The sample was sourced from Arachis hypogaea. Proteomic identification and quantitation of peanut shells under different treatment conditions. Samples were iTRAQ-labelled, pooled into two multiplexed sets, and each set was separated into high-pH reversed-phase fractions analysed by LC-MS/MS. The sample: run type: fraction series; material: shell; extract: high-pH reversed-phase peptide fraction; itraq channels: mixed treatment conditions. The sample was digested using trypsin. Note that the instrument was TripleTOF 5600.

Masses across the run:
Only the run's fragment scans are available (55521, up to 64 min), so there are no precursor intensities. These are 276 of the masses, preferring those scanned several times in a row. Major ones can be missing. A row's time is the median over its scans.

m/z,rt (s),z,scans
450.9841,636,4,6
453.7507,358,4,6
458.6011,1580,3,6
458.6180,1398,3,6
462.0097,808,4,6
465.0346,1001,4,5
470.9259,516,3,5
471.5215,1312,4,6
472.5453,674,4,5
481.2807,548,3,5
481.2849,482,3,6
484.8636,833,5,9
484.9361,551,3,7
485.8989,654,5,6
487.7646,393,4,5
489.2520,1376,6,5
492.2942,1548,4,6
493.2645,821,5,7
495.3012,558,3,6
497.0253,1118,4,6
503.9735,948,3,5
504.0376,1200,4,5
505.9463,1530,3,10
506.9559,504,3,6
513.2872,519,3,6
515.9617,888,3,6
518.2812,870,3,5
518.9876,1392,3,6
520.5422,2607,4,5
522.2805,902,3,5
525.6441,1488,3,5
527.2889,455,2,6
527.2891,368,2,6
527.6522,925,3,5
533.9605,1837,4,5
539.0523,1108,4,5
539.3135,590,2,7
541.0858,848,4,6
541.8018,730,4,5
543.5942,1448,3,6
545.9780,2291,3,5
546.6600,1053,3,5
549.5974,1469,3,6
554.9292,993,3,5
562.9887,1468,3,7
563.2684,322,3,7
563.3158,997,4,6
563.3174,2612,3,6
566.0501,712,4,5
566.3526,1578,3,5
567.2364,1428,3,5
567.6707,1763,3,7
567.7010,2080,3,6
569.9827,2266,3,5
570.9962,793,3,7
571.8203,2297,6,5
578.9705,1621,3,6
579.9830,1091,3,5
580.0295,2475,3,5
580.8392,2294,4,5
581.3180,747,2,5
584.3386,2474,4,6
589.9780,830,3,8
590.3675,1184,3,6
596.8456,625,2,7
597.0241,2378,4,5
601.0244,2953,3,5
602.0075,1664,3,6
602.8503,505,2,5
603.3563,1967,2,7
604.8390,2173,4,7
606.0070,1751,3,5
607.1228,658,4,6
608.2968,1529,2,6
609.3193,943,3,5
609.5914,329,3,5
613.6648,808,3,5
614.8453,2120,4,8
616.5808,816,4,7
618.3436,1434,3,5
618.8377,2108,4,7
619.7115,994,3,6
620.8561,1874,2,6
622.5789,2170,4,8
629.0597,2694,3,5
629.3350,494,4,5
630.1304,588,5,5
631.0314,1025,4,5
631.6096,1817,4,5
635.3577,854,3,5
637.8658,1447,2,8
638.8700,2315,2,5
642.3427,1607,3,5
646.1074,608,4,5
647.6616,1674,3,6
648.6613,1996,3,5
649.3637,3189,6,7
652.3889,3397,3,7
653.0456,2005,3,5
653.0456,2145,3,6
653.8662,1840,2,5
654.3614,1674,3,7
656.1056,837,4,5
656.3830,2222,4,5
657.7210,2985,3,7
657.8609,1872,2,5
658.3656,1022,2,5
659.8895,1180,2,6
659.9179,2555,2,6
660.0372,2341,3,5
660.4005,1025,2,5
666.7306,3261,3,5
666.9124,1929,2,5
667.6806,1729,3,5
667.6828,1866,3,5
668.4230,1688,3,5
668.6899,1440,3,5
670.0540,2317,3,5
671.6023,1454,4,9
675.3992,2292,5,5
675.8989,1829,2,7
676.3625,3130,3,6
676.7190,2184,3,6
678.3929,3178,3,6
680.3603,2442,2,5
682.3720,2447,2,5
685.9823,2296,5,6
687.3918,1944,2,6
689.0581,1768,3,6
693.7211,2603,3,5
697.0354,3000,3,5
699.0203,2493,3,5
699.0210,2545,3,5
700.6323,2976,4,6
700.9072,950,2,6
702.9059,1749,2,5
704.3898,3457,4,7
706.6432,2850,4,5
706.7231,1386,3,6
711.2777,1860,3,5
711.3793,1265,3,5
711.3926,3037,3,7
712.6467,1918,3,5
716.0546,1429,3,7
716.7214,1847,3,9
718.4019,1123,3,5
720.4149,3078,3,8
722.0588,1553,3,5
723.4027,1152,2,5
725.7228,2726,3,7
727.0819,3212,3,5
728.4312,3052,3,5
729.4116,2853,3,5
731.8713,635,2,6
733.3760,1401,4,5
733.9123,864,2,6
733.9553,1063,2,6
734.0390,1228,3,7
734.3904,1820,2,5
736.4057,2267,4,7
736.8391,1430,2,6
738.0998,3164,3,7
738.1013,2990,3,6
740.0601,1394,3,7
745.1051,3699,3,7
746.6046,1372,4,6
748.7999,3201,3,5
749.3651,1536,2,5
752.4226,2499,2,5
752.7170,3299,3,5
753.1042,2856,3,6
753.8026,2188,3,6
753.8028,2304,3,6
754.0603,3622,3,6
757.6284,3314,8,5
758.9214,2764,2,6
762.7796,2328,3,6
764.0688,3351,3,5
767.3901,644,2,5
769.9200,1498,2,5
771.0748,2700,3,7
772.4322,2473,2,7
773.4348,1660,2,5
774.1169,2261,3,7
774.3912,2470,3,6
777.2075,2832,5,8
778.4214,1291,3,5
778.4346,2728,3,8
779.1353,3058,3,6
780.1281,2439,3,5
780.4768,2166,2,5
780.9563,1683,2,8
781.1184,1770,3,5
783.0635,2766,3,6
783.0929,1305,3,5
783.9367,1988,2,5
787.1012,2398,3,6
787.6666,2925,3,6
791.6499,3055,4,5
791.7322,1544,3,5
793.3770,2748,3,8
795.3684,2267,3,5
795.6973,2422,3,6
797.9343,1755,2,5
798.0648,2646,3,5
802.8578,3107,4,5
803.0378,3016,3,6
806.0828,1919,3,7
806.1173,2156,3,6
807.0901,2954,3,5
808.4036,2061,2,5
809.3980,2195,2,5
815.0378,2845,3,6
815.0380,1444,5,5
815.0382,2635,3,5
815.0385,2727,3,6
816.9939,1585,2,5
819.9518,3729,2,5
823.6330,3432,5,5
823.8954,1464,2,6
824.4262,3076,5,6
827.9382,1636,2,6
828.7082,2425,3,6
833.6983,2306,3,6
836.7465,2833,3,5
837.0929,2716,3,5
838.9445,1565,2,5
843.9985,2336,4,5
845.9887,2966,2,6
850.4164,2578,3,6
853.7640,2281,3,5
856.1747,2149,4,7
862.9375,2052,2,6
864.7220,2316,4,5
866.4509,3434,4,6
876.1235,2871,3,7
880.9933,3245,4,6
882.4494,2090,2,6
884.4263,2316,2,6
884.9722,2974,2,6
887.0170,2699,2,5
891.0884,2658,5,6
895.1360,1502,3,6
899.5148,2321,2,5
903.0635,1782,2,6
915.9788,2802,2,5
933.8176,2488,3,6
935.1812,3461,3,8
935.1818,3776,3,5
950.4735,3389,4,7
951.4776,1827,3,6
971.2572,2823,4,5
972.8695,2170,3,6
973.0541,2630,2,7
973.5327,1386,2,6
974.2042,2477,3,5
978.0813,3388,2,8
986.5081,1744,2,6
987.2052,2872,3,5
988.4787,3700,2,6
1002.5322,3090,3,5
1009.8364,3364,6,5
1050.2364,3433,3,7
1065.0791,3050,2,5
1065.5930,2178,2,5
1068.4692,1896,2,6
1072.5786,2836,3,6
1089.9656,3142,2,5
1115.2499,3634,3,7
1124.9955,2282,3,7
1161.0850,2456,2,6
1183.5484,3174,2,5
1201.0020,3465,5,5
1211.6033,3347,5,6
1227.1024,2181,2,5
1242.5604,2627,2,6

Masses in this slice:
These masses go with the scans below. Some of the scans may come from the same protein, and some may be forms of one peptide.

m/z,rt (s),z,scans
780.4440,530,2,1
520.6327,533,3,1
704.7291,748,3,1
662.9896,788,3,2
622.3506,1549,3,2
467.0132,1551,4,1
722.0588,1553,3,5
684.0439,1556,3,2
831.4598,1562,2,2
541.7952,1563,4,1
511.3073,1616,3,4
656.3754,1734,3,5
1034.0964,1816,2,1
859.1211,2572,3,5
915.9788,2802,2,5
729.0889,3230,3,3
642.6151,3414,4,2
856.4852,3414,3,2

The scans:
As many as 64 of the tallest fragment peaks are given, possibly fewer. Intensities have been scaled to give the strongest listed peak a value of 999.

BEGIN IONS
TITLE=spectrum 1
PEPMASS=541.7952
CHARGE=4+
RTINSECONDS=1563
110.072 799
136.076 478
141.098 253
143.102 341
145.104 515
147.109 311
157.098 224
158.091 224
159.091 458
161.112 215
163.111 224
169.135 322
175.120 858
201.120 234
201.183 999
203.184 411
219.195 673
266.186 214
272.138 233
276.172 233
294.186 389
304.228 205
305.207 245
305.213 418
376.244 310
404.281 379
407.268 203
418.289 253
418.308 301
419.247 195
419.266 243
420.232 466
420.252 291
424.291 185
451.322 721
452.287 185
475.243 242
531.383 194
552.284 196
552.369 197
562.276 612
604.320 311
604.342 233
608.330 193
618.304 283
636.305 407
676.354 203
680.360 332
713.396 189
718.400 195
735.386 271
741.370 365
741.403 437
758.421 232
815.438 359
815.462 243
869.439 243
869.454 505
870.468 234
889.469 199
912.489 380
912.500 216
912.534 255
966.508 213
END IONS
Best candidate: (itraq8)-NANHQPPVLVDLSWNR
Match confidence: confident, 99%
Could also be: nothing close
From: Tyrosinase copper-binding domain-containing protein (Ahy_B03g063269, A0A444ZWU6)
Peak labels:
H immonium	110.072
y1-NH3+	158.091
W immonium	159.091
y1+	175.120
y2-NH3+	272.138
cleaved tag	305.213
int PPVL	407.268
b1+	419.266
y3+	475.243
y4+	562.276
b3+	604.342
b4+	741.403
b5+	869.454
y7+	889.469
b6+	966.508

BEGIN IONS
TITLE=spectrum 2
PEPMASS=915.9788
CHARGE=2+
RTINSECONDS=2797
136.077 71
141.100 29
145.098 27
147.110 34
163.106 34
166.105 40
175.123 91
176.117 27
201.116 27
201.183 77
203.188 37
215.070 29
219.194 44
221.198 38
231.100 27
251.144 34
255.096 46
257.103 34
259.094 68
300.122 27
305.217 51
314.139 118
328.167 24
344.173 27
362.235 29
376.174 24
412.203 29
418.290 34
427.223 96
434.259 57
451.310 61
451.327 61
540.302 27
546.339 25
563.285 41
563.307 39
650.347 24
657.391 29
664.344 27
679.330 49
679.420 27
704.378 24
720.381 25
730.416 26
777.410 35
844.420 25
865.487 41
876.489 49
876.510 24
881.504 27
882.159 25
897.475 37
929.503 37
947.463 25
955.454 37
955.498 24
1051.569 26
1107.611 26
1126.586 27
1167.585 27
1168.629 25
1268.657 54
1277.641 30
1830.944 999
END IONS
Best candidate: (itraq8)-EETLVFEIEFDR
Match confidence: probable, 90%
Could also be: nothing close
From: Tyrosinase copper-binding domain-containing protein (Ahy_B03g063269, A0A444ZWU6)
Peak labels:
b1+	434.259
b2+	563.307
b3+	664.344
y5+	679.330
b5+	876.489
y7+	955.454
y9+	1167.585
y10+	1268.657
precursor+	1830.944

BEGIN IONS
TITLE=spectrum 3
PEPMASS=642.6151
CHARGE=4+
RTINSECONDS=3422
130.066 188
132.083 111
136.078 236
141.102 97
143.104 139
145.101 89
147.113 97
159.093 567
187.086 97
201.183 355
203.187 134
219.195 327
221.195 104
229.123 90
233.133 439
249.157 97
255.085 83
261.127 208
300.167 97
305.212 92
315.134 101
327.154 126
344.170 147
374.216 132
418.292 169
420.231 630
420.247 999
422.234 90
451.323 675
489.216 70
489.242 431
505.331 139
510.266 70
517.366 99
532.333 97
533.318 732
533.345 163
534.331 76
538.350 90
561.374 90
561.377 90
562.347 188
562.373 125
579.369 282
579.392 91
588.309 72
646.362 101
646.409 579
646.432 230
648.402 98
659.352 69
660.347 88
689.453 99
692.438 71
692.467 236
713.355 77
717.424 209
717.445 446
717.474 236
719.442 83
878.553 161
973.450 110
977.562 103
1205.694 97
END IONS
Best candidate: (itraq8)-DILAPYLDVAENAWLQK(itraq8)
Match confidence: confident, 99%
Could also be: nothing close
From: Xaa-Pro aminopeptidase P (Ahy_B05g079414, A0A444Z9S5)
Peak labels:
Y immonium	136.078
W immonium	159.093
int PY	261.127
cleaved tag	305.212
int AEN	315.134
b1+	420.247
y1+	451.323
a2+	505.331
b2+	533.318
y2-NH3+	562.347
y2+	579.369
int PYLDV	588.309
b3+	646.409
a4+	689.453
y3+	692.467
b4+	717.445
y4+	878.553
b6+	977.562
b8+	1205.694

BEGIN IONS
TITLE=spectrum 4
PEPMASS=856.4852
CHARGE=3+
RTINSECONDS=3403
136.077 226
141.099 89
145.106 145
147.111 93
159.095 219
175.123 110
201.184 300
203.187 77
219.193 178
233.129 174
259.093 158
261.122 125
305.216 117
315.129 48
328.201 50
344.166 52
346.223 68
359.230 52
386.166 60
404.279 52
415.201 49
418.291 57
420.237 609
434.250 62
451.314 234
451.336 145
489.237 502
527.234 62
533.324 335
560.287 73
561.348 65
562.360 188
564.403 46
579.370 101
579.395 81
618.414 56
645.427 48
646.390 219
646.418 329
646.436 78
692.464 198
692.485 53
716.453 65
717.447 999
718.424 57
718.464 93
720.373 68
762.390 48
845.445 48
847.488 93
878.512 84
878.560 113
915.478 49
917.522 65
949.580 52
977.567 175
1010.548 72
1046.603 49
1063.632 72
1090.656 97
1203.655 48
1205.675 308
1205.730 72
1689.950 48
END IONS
The same neutral mass as scan 3, at another charge and at about the same time. Recurring here: scan 3's b2+, b3+, b4+, b6+, b8+, y1+, y2+ and y3+.
Best candidate: (itraq8)-DILAPYLDVAENAWLQK(itraq8)
Match confidence: confident, 99%
Could also be: nothing close
From: Xaa-Pro aminopeptidase P (Ahy_B05g079414, A0A444Z9S5)
Peak labels:
Y immonium	136.077
int PY-CO	233.129
int PY	261.122
cleaved tag	305.216
int AEN	315.129
int AENA	386.166
b1+	420.237
y1+	451.314
int PYLD	489.237
b2+	533.324
y2-NH3+	562.360
y2+	579.370
a3+	618.414
b3+	646.418
y3+	692.464
b4+	717.447
y5+	949.580
b6+	977.567
y6-NH3+	1046.603
y6+	1063.632
b7+	1090.656
b8+	1205.675

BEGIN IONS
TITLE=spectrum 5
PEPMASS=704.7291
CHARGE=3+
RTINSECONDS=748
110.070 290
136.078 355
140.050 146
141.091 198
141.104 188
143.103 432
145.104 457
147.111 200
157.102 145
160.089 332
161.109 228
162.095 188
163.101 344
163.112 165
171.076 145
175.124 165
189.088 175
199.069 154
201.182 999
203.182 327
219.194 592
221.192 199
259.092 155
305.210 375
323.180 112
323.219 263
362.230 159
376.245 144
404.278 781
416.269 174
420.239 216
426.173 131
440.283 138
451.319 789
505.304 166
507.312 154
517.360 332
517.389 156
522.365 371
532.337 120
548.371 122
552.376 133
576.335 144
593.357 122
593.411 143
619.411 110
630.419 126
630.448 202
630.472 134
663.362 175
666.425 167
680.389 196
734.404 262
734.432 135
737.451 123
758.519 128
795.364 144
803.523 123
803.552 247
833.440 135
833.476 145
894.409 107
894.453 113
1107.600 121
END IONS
Best candidate: (itraq8)-VIIQSANSEEANTK(itraq8)
Match confidence: confident, 99%
Could also be: nothing close
From: Peroxisomal adenine nucleotide carrier (Ahy_B05g077692, A0A444Z5A2)
Peak labels:
b1+	404.278
y1+	451.319
b2+	517.360
y2+	552.376
b3+	630.448
y4+	737.451
b4+	758.519

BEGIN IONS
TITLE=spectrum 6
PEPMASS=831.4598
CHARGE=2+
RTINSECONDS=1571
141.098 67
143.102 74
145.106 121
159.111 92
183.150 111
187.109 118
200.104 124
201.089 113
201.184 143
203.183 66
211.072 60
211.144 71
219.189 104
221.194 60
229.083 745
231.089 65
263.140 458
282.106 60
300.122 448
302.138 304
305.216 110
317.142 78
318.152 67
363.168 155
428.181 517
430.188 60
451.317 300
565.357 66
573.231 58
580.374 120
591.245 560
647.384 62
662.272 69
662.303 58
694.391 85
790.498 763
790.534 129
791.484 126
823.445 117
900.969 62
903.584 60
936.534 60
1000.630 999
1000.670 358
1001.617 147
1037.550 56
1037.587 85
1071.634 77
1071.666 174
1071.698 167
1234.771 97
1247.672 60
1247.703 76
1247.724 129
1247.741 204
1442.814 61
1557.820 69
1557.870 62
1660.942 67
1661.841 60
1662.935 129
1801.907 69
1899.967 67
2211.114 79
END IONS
Best candidate: SVDLPLTLEENK(itraq8)
Match confidence: probable, 90%
Could also be: nothing close
From: Tyrosinase copper-binding domain-containing protein (Ahy_B03g063269, A0A444ZWU6)
Peak labels:
a2+	159.111
b2+	187.109
b3+	302.138
cleaved tag	305.216
y1+	451.317
y2+	565.357
y3+	694.391
y4+	823.445
y5+	936.534
y6+	1037.587
y8+	1247.724
y11-NH3+	1557.870

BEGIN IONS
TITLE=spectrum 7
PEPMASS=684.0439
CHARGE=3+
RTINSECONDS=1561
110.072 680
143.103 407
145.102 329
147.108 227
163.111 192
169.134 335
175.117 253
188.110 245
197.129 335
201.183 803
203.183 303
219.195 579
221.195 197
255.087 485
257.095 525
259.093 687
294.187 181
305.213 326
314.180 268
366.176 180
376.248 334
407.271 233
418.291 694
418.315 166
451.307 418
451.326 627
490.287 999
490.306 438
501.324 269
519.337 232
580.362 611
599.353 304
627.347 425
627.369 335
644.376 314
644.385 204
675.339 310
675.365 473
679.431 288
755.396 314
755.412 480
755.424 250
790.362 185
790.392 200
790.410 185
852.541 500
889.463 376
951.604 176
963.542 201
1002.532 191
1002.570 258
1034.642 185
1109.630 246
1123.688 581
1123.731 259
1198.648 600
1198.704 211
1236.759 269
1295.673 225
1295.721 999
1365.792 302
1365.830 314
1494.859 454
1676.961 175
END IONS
Relative to scan 1, the neutral mass is about 114.04 Da lighter. The peaks in common include scan 1's y1+ and y7+. Shifted by that mass: that scan's b4+ to 627.347 (b3+ here), b5+ to 755.412 (b4+ here).
Best candidate: (itraq8)-ANHQPPVLVDLSWNR
Match confidence: confident, 99%
Could also be: nothing close
From: Tyrosinase copper-binding domain-containing protein (Ahy_B03g063269, A0A444ZWU6)
Peak labels:
H immonium	110.072
y1+	175.117
cleaved tag	305.213
b3++	314.180
b1+	376.248
b2+	490.287
a3+	599.353
b3+	627.347
y5+	675.365
b4+	755.412
y6+	790.392
y7+	889.463
y8+	1002.532
y10+	1198.648
y11+	1295.721

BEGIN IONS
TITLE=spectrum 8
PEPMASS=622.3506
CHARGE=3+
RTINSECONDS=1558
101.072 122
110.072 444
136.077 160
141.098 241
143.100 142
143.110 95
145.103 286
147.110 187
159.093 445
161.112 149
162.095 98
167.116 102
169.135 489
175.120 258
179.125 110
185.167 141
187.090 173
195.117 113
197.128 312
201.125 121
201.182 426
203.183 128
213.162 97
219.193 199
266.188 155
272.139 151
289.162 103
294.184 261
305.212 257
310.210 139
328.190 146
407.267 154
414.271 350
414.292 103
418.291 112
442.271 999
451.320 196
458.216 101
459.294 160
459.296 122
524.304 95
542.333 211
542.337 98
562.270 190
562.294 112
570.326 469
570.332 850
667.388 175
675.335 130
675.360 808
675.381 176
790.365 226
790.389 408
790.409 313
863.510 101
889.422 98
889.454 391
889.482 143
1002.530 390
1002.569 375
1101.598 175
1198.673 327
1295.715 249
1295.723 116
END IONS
Compared with scan 7, this peptide measures about 185.08 Da lighter. Recurring here: scan 7's y1+, y5+, y6+, y7+, y8+, y10+ and y11+. Shifted by that mass: scan 7's b3+ to 442.271 (b1+ here), b4+ to 570.332 (b2+ here).
Best candidate: (itraq8)-HQPPVLVDLSWNR
Match confidence: confident, 99%
Could also be: nothing close
From: Tyrosinase copper-binding domain-containing protein (Ahy_B03g063269, A0A444ZWU6)
Peak labels:
Q immonium	101.072
H immonium	110.072
W immonium	159.093
int PV-CO	169.135
y1+	175.120
int VL-CO	185.167
int PV	197.128
int LS	201.125
int VL	213.162
y2-NH3+	272.139
y2+	289.162
int PPV	294.184
cleaved tag	305.212
int LVD	328.190
int PPVL	407.267
a1+	414.271
b1+	442.271
y3-NH3+	458.216
a2+	542.337
y4+	562.270
b2+	570.332
b3+	667.388
y5+	675.360
y6+	790.389
b5+	863.510
y7+	889.454
y8+	1002.530
y9+	1101.598
y10+	1198.673
y11+	1295.715

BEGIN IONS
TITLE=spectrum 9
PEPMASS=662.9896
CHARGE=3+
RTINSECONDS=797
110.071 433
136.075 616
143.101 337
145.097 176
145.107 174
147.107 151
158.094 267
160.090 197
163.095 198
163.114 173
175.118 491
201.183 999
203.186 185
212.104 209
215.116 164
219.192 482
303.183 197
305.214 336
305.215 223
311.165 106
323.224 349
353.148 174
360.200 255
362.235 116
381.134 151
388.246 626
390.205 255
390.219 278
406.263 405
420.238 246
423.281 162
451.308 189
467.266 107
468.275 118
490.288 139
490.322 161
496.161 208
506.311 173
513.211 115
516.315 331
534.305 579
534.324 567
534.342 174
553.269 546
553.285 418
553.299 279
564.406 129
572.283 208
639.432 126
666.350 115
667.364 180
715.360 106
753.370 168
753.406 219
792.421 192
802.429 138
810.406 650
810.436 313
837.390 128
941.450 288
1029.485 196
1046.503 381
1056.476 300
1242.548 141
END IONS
Best candidate: (itraq8)-TQPNGEDMGSLYSAGR
Match confidence: confident, 99%
Could also be: nothing close
From: Tyrosinase copper-binding domain-containing protein (Ahy_B03g063269, A0A444ZWU6)
Peak labels:
Y immonium	136.075
y1-NH3+	158.094
y1+	175.118
y2-NH3+	215.116
y3+	303.183
cleaved tag	305.214
y4+	390.205
b1+	406.263
b2-H2O+	516.315
b2+	534.324
y5+	553.269
y6+	666.350
b5+	802.429
y8+	810.406
y9+	941.450
b7-NH3+	1029.485
b7+	1046.503
y10+	1056.476
y12+	1242.548

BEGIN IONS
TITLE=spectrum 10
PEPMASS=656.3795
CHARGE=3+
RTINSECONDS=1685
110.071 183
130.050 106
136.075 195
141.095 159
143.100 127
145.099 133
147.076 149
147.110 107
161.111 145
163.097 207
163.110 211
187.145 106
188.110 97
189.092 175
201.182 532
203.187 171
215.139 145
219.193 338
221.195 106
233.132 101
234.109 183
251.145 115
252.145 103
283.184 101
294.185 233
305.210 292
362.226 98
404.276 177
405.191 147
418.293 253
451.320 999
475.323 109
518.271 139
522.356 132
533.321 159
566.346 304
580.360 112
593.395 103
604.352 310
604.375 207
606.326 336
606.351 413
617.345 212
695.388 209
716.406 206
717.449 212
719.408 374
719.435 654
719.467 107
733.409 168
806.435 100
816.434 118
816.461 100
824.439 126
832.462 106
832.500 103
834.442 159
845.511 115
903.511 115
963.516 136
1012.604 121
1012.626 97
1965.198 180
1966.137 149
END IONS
Best candidate: (itraq8)-SVDLPLTLEEN(deam)K(itraq8)
Match confidence: confident, 99%
Could also be: nothing close
From: Tyrosinase copper-binding domain-containing protein (Ahy_B03g063269, A0A444ZWU6)
Peak labels:
y1+	451.320
y2+	566.346
b3+	606.351
y3+	695.388
b4+	719.435
y4-H2O+	806.435
b5+	816.461
y4+	824.439
b7-H2O+	1012.604

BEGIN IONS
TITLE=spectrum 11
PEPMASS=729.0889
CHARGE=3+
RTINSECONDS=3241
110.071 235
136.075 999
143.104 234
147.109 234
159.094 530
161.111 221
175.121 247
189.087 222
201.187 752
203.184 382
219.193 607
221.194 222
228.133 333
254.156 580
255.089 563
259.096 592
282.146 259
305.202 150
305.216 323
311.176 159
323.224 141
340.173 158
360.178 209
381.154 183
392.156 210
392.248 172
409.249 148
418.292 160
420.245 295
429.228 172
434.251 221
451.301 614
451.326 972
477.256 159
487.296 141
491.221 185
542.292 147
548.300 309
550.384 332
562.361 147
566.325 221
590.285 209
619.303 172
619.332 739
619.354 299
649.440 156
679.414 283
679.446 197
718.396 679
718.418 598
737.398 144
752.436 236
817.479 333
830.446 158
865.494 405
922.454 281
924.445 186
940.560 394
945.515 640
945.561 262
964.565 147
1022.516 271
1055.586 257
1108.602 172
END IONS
Best candidate: (itraq8)-DGAAVVQYLVWLDK(itraq8)
Match confidence: confident, 99%
Could also be: nothing close
From: Xaa-Pro aminopeptidase P (Ahy_B05g079414, A0A444Z9S5)
Peak labels:
Y immonium	136.075
W immonium	159.094
a1+	392.248
b1+	420.245
y1+	451.326
b2+	477.256
b3+	548.300
b4+	619.332
y3+	679.414
b5+	718.396
b6+	817.479
y4+	865.494
b7+	945.515
y5+	964.565
b8+	1108.602

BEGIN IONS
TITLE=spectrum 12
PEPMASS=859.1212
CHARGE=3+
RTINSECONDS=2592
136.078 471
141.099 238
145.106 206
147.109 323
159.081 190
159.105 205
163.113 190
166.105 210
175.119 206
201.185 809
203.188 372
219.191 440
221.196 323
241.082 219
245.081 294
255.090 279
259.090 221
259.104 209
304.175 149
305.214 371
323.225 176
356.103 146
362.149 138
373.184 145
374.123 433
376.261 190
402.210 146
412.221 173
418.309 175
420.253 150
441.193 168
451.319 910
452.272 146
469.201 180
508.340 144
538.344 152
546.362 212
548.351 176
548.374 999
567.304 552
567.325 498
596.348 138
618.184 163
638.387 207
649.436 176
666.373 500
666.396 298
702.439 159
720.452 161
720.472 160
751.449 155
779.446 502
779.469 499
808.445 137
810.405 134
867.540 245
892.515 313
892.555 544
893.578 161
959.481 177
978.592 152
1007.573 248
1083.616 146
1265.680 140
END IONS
Best candidate: (itraq8)-FDVLLN(deam)EEEDAQFATPK(itraq8)
Match confidence: confident, 98%
Could also be: nothing close
From: Tyrosinase copper-binding domain-containing protein (Ahy_B03g063269, A0A444ZWU6)
Peak labels:
cleaved tag	305.214
int N(deam)EE	374.123
y1+	451.319
y2+	548.374
b2+	567.304
a3+	638.387
b3+	666.373
y4-H2O+	702.439
y4+	720.452
b4+	779.469
y5+	867.540
b5+	892.555
b6+	1007.573
b8+	1265.680

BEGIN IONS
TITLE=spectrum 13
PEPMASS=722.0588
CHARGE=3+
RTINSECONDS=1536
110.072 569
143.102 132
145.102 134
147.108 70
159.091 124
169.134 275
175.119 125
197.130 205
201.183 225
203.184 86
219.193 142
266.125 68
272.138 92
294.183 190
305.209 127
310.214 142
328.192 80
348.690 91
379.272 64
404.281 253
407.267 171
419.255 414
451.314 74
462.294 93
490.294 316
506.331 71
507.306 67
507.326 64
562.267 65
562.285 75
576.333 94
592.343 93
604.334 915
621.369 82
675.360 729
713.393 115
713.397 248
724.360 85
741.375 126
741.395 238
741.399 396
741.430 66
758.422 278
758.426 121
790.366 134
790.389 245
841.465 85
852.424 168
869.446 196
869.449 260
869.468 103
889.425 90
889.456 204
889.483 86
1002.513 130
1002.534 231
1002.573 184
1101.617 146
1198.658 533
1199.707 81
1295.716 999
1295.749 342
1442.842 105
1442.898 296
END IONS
Same neutral mass as scan 1, in a different charge state and at about the same time. The peaks in common include scan 1's b1+, b3+, b4+, b5+, y1+, y4+ and y7+.
Best candidate: (itraq8)-NANHQPPVLVDLSWNR
Match confidence: confident, 99%
Could also be: nothing close
From: Tyrosinase copper-binding domain-containing protein (Ahy_B03g063269, A0A444ZWU6)
Peak labels:
H immonium	110.072
W immonium	159.091
int PV-CO	169.134
y1+	175.119
int PV	197.130
int HQ	266.125
y2-NH3+	272.138
int PPV	294.183
int PVL	310.214
int PPVL	407.267
b1+	419.255
a2+	462.294
b2+	490.294
int PPVLV	506.331
y4+	562.267
a3+	576.333
b3+	604.334
y5+	675.360
a4+	713.397
b4-NH3+	724.360
b4+	741.395
y6+	790.389
a5+	841.465
b5-NH3+	852.424
b5+	869.449
y7+	889.456
y8+	1002.534
y9+	1101.617
y10+	1198.658
y11+	1295.716

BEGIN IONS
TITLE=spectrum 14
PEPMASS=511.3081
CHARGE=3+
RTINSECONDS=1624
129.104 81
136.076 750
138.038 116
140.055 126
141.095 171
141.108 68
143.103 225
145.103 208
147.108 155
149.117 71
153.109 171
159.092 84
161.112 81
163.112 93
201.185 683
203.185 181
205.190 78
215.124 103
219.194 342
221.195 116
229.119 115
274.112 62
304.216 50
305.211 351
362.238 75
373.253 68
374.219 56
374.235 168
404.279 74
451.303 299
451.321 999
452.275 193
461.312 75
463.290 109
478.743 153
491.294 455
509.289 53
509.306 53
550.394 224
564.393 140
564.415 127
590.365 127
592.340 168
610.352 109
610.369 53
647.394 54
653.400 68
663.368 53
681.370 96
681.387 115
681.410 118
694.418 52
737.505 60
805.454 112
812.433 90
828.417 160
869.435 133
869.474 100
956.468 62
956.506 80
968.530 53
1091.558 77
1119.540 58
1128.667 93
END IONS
Best candidate: (itraq8)-FGTAMGLVK(itraq8)
Match confidence: confident, 98%
Could also be: nothing close
From: Glycolipid transfer protein domain-containing protein (Ahy_B02g059654, A0A445AGY0)
Peak labels:
y1+	451.321
b1+	452.275
b2-H2O+	491.294
b2+	509.306
y2+	550.394
b3-H2O+	592.340
b3+	610.352
a4+	653.400
b4-H2O+	663.368
b4+	681.387
b5+	812.433
b6+	869.435

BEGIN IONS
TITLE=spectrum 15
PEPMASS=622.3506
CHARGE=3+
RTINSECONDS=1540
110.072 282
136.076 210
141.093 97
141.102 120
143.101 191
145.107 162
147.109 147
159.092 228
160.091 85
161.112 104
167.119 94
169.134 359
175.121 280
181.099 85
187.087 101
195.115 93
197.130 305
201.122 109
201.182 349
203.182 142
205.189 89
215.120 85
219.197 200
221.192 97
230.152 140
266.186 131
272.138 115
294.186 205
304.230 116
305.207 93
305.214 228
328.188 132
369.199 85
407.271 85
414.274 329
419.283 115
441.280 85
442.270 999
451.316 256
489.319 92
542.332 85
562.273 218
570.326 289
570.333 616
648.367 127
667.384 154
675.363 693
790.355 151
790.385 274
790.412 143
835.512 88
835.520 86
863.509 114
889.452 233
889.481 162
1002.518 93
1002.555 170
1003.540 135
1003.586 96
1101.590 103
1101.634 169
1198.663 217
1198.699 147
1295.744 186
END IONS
Same precursor as scan 8 and at about the same time. Shared peaks include scan 8's b5+, y1+, y4+, y5+, y6+, y7+, y9+ and y10+.
Best candidate: (itraq8)-HQPPVLVDLSWNR
Match confidence: confident, 99%
Could also be: nothing close
From: Tyrosinase copper-binding domain-containing protein (Ahy_B03g063269, A0A444ZWU6)
Peak labels:
H immonium	110.072
W immonium	159.092
int PP-CO	167.119
int PV-CO	169.134
y1+	175.121
int PP	195.115
int PV	197.130
int LS	201.122
y2-NH3+	272.138
cleaved tag	305.214
int LVD	328.188
a1+	414.274
b1+	442.270
a2+	542.332
y4+	562.273
b2+	570.333
y11++	648.367
b3+	667.384
y5+	675.363
y6+	790.385
a5+	835.512
b5+	863.509
y7+	889.452
y8+	1002.555
y9+	1101.590
y10+	1198.663

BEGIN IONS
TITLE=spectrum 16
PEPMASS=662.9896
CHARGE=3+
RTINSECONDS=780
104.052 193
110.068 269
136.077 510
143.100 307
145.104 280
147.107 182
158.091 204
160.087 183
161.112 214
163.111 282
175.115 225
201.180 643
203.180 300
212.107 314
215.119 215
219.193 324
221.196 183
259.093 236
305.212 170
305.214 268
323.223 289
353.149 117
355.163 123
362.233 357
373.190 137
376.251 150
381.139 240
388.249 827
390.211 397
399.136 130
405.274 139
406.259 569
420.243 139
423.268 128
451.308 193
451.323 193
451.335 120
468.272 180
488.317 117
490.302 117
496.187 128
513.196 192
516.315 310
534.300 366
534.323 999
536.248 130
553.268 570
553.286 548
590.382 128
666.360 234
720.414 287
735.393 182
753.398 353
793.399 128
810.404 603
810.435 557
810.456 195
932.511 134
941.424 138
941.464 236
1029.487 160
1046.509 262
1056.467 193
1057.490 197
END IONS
The same precursor as scan 9 and at about the same time. Shared peaks include that scan's b2+, b7+, y4+, y5+, y6+, y8+, y9+ and y10+.
Best candidate: (itraq8)-TQPNGEDMGSLYSAGR
Match confidence: confident, 99%
Could also be: nothing close
From: Tyrosinase copper-binding domain-containing protein (Ahy_B03g063269, A0A444ZWU6)
Peak labels:
M immonium	104.052
Y immonium	136.077
y1-NH3+	158.091
cleaved tag	305.214
y4-NH3+	373.190
y4+	390.211
b1+	406.259
int PNGED	513.196
b2-H2O+	516.315
b2+	534.323
y5-NH3+	536.248
y5+	553.268
y6+	666.360
y7-H2O+	735.393
y7+	753.398
y8-NH3+	793.399
y8+	810.404
y9+	941.464
b7-NH3+	1029.487
b7+	1046.509
y10+	1056.467

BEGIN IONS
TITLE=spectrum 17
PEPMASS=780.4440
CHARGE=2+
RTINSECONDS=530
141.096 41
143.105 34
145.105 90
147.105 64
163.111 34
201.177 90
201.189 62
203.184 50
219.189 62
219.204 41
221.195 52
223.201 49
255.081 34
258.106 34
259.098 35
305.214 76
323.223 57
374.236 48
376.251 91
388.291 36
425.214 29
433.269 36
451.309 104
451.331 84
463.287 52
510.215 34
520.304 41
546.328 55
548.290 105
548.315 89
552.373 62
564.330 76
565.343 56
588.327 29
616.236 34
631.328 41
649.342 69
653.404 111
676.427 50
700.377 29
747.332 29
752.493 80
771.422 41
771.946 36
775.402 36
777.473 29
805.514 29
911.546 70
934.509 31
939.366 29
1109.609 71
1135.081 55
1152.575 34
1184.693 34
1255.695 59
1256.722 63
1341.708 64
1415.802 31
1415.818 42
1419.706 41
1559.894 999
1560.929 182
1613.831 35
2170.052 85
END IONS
Best candidate: (itraq8)-AGDTPYTVK(itraq8)
Match confidence: probable, 90%
Could also be: nothing close
From: Tyrosinase copper-binding domain-containing protein (Ahy_B03g063269, A0A444ZWU6)
Peak labels:
cleaved tag	305.214
b1+	376.251
b2+	433.269
a3+	520.304
b3+	548.290
b4-H2O+	631.328
b4+	649.342
y5+	911.546
y7-H2O+	1109.609

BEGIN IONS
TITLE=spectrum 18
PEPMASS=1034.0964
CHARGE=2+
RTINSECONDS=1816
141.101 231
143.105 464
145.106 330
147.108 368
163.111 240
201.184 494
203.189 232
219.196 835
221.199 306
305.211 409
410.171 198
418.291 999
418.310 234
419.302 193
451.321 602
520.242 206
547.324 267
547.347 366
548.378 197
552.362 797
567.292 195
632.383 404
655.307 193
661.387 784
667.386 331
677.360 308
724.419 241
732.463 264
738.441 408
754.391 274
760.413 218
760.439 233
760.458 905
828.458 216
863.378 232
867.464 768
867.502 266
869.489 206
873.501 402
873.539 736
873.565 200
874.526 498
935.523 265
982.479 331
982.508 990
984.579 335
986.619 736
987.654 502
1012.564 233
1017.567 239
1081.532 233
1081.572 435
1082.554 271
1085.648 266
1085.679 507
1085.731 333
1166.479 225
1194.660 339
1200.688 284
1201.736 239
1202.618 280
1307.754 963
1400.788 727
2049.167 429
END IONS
Best candidate: (itraq8)-LENVLIVN(deam)EADTK(itraq8)
Match confidence: confident, 98%
Could also be: nothing close
From: Xaa-Pro aminopeptidase P (Ahy_B05g079414, A0A444Z9S5)
Peak labels:
b1+	418.291
y1+	451.321
b2+	547.347
y2+	552.362
b3+	661.387
y3+	667.386
a4+	732.463
y4+	738.441
b4+	760.458
y5+	867.464
b5+	873.539
y6+	982.508
b6+	986.619
y7+	1081.572
b7+	1085.679
y8+	1194.660
y9+	1307.754
b10+	1400.788

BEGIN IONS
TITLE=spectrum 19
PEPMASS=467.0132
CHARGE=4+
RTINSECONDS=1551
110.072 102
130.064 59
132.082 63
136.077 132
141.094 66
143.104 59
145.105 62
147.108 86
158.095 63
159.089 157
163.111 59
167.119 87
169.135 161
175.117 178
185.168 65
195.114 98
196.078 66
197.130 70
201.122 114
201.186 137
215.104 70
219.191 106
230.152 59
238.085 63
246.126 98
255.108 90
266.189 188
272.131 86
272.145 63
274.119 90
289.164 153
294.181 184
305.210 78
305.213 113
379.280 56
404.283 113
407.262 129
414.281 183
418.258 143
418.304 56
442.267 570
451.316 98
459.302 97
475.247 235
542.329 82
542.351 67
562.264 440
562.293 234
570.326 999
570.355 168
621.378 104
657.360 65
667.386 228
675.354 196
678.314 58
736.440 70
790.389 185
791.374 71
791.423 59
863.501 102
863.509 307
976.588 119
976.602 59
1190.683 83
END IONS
Same neutral mass as scan 8, at another charge and at about the same time. The peaks in common include scan 8's b2+, b3+, b5+, y1+, y2+, y4+, y5+ and y6+.
Best candidate: (itraq8)-HQPPVLVDLSWNR
Match confidence: confident, 99%
Could also be: nothing close
From: Tyrosinase copper-binding domain-containing protein (Ahy_B03g063269, A0A444ZWU6)
Peak labels:
H immonium	110.072
y1-NH3+	158.095
W immonium	159.089
int PP-CO	167.119
int PV-CO	169.135
y1+	175.117
int PP	195.114
int PV	197.130
int LS	201.122
int VD	215.104
y2-NH3+	272.131
int SW	274.119
y2+	289.164
int PPV	294.181
cleaved tag	305.213
int PPVL	407.262
a1+	414.281
b1+	442.267
y3+	475.247
a2+	542.329
y4+	562.264
b2+	570.326
b3+	667.386
y5+	675.354
y6+	790.389
b5+	863.501
b6+	976.588
b8+	1190.683

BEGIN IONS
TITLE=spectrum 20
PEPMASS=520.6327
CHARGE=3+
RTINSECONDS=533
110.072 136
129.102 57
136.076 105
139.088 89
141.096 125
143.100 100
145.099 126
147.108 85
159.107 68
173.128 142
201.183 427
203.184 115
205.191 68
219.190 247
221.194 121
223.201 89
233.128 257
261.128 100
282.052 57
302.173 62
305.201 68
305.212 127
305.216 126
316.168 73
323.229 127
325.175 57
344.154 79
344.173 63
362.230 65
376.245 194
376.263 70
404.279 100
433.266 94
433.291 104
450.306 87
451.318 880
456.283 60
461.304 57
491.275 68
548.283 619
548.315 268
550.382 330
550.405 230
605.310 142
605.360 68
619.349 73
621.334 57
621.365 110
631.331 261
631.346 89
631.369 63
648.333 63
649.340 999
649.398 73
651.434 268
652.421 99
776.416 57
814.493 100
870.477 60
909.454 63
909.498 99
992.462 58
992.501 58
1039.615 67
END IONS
Same neutral mass as scan 17, at another charge and at about the same time. Recurring here: scan 17's b1+, b2+, b3+ and b4+.
Best candidate: (itraq8)-AGDTPYTVK(itraq8)
Match confidence: confident, 99%
Could also be: nothing close
From: Tyrosinase copper-binding domain-containing protein (Ahy_B03g063269, A0A444ZWU6)
Peak labels:
Y immonium	136.076
cleaved tag	305.212
b1+	376.245
b2+	433.266
y1+	451.318
y5++	456.283
b3+	548.283
y2+	550.382
b4-H2O+	631.331
b4+	649.340
y3+	651.434
y4+	814.493
b6+	909.454
b7-H2O+	992.501

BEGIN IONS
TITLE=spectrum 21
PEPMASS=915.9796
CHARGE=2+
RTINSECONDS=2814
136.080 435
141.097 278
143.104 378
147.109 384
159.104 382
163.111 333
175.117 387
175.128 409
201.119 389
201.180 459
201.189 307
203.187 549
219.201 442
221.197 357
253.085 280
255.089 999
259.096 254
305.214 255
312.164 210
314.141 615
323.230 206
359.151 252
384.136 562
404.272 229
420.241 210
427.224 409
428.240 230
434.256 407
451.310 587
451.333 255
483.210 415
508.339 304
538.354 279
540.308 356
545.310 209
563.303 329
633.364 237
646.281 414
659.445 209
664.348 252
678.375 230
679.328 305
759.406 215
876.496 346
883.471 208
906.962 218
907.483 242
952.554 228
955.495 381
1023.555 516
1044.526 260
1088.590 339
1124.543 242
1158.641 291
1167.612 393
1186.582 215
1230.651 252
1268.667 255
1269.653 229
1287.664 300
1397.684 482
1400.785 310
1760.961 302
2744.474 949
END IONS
Same precursor as scan 2 and at about the same time. The peaks in common include that scan's b1+, b2+, b3+, b5+, y5+ and y10+.
Best candidate: (itraq8)-EETLVFEIEFDR
Match confidence: confident, 99%
Could also be: nothing close
From: Tyrosinase copper-binding domain-containing protein (Ahy_B03g063269, A0A444ZWU6)
Peak labels:
y1+	175.117
cleaved tag	305.214
b1+	434.256
b2+	563.303
b3+	664.348
y5+	679.328
b4-H2O+	759.406
b5+	876.496
precursor-H2O++	906.962
b6+	1023.555
y9+	1167.612
y10+	1268.667
y11+	1397.684

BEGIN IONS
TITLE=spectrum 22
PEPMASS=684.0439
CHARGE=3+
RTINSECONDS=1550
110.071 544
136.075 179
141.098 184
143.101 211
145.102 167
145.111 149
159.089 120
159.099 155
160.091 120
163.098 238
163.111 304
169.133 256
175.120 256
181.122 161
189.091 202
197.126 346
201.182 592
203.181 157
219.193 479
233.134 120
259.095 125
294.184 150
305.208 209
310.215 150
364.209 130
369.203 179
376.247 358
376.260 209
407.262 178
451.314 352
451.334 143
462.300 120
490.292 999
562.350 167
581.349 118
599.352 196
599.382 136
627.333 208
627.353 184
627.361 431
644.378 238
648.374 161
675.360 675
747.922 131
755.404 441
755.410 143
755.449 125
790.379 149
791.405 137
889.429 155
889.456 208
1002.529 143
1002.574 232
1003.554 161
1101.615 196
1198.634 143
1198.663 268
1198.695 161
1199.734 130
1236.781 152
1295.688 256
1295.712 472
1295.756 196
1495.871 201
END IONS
Same precursor as scan 7 and at about the same time. Recurring here: scan 7's b4+, y1+, y5+, y6+, y7+, y8+, y10+ and y11+.
Best candidate: (itraq8)-ANHQPPVLVDLSWNR
Match confidence: confident, 99%
Could also be: nothing close
From: Tyrosinase copper-binding domain-containing protein (Ahy_B03g063269, A0A444ZWU6)
Peak labels:
H immonium	110.071
W immonium	159.089
y1+	175.120
int PPV	294.184
int PVL	310.215
b4-H2O++	369.203
b1+	376.247
a2+	462.300
b2+	490.292
a3+	599.352
b3+	627.353
y5+	675.360
b4+	755.410
y6+	790.379
y7+	889.456
y8+	1002.529
y9+	1101.615
y10+	1198.663
y11+	1295.712

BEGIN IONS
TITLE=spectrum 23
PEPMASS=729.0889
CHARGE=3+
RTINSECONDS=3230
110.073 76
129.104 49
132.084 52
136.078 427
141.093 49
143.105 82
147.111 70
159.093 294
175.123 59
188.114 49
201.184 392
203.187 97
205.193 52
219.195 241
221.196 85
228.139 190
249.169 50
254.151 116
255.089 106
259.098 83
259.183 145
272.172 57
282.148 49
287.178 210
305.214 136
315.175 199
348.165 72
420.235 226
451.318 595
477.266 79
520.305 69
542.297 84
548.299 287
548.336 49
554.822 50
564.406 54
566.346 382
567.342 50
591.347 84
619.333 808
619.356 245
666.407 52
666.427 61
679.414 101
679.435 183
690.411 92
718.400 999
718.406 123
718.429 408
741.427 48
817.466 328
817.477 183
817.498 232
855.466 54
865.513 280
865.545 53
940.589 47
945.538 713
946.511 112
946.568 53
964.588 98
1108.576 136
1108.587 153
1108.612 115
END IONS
Same precursor as scan 11 and at about the same time. Shared peaks include scan 11's b2+, b3+, b4+, b5+, b6+, b8+, y1+ and y4+.
Best candidate: (itraq8)-DGAAVVQYLVWLDK(itraq8)
Match confidence: confident, 99%
Could also be: nothing close
From: Xaa-Pro aminopeptidase P (Ahy_B05g079414, A0A444Z9S5)
Peak labels:
Y immonium	136.078
W immonium	159.093
cleaved tag	305.214
b1+	420.235
y1+	451.318
b2+	477.266
a3+	520.305
b3+	548.299
y2-H2O+	548.336
y2+	566.346
b4+	619.333
y3+	679.435
a5+	690.411
b5+	718.406
b6+	817.477
y4+	865.513
b7+	945.538
y5-H2O+	946.568
y5+	964.588
b8+	1108.587

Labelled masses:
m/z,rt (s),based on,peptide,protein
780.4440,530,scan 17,(itraq8)-AGDTPYTVK(itraq8),Tyrosinase copper-binding domain-containing protein (A0A444ZWU6)
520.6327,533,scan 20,(itraq8)-AGDTPYTVK(itraq8),Tyrosinase copper-binding domain-containing protein (A0A444ZWU6)
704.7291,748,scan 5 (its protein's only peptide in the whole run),(itraq8)-VIIQSANSEEANTK(itraq8),Peroxisomal adenine nucleotide carrier (A0A444Z5A2) (rests on one peptide)
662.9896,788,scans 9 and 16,(itraq8)-TQPNGEDMGSLYSAGR,Tyrosinase copper-binding domain-containing protein (A0A444ZWU6)
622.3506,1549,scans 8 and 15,(itraq8)-HQPPVLVDLSWNR,Tyrosinase copper-binding domain-containing protein (A0A444ZWU6)
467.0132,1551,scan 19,(itraq8)-HQPPVLVDLSWNR,Tyrosinase copper-binding domain-containing protein (A0A444ZWU6)
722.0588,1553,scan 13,(itraq8)-NANHQPPVLVDLSWNR,Tyrosinase copper-binding domain-containing protein (A0A444ZWU6)
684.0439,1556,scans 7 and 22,(itraq8)-ANHQPPVLVDLSWNR,Tyrosinase copper-binding domain-containing protein (A0A444ZWU6)
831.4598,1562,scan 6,SVDLPLTLEENK(itraq8),Tyrosinase copper-binding domain-containing protein (A0A444ZWU6)
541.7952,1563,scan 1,(itraq8)-NANHQPPVLVDLSWNR,Tyrosinase copper-binding domain-containing protein (A0A444ZWU6)
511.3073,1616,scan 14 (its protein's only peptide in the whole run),(itraq8)-FGTAMGLVK(itraq8),Glycolipid transfer protein domain-containing protein (A0A445AGY0) (rests on one peptide)
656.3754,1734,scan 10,(itraq8)-SVDLPLTLEEN(deam)K(itraq8),Tyrosinase copper-binding domain-containing protein (A0A444ZWU6)
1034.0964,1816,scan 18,(itraq8)-LENVLIVN(deam)EADTK(itraq8),Xaa-Pro aminopeptidase P (A0A444Z9S5)
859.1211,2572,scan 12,(itraq8)-FDVLLN(deam)EEEDAQFATPK(itraq8),Tyrosinase copper-binding domain-containing protein (A0A444ZWU6)
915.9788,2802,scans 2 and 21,(itraq8)-EETLVFEIEFDR,Tyrosinase copper-binding domain-containing protein (A0A444ZWU6)
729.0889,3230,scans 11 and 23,(itraq8)-DGAAVVQYLVWLDK(itraq8),Xaa-Pro aminopeptidase P (A0A444Z9S5)
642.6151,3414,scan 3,(itraq8)-DILAPYLDVAENAWLQK(itraq8),Xaa-Pro aminopeptidase P (A0A444Z9S5)
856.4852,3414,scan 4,(itraq8)-DILAPYLDVAENAWLQK(itraq8),Xaa-Pro aminopeptidase P (A0A444Z9S5)

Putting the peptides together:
- Scans 1, 2, 6, 7, 8, 9, 10, 12, 13, 15, 16, 17, 19, 20, 21 and 22: 8 peptides of Tyrosinase copper-binding domain-containing protein (Ahy_B03g063269, A0A444ZWU6). These scans cover residues 248-263, 299-307, 328-343, 436-447, 469-480 and 486-502 of its 571 residues.
- Scans 3, 4, 11, 18 and 23: 3 peptides of Xaa-Pro aminopeptidase P (Ahy_B05g079414, A0A444Z9S5). These scans cover residues 356-369, 598-610 and 656-672 of its 679 residues.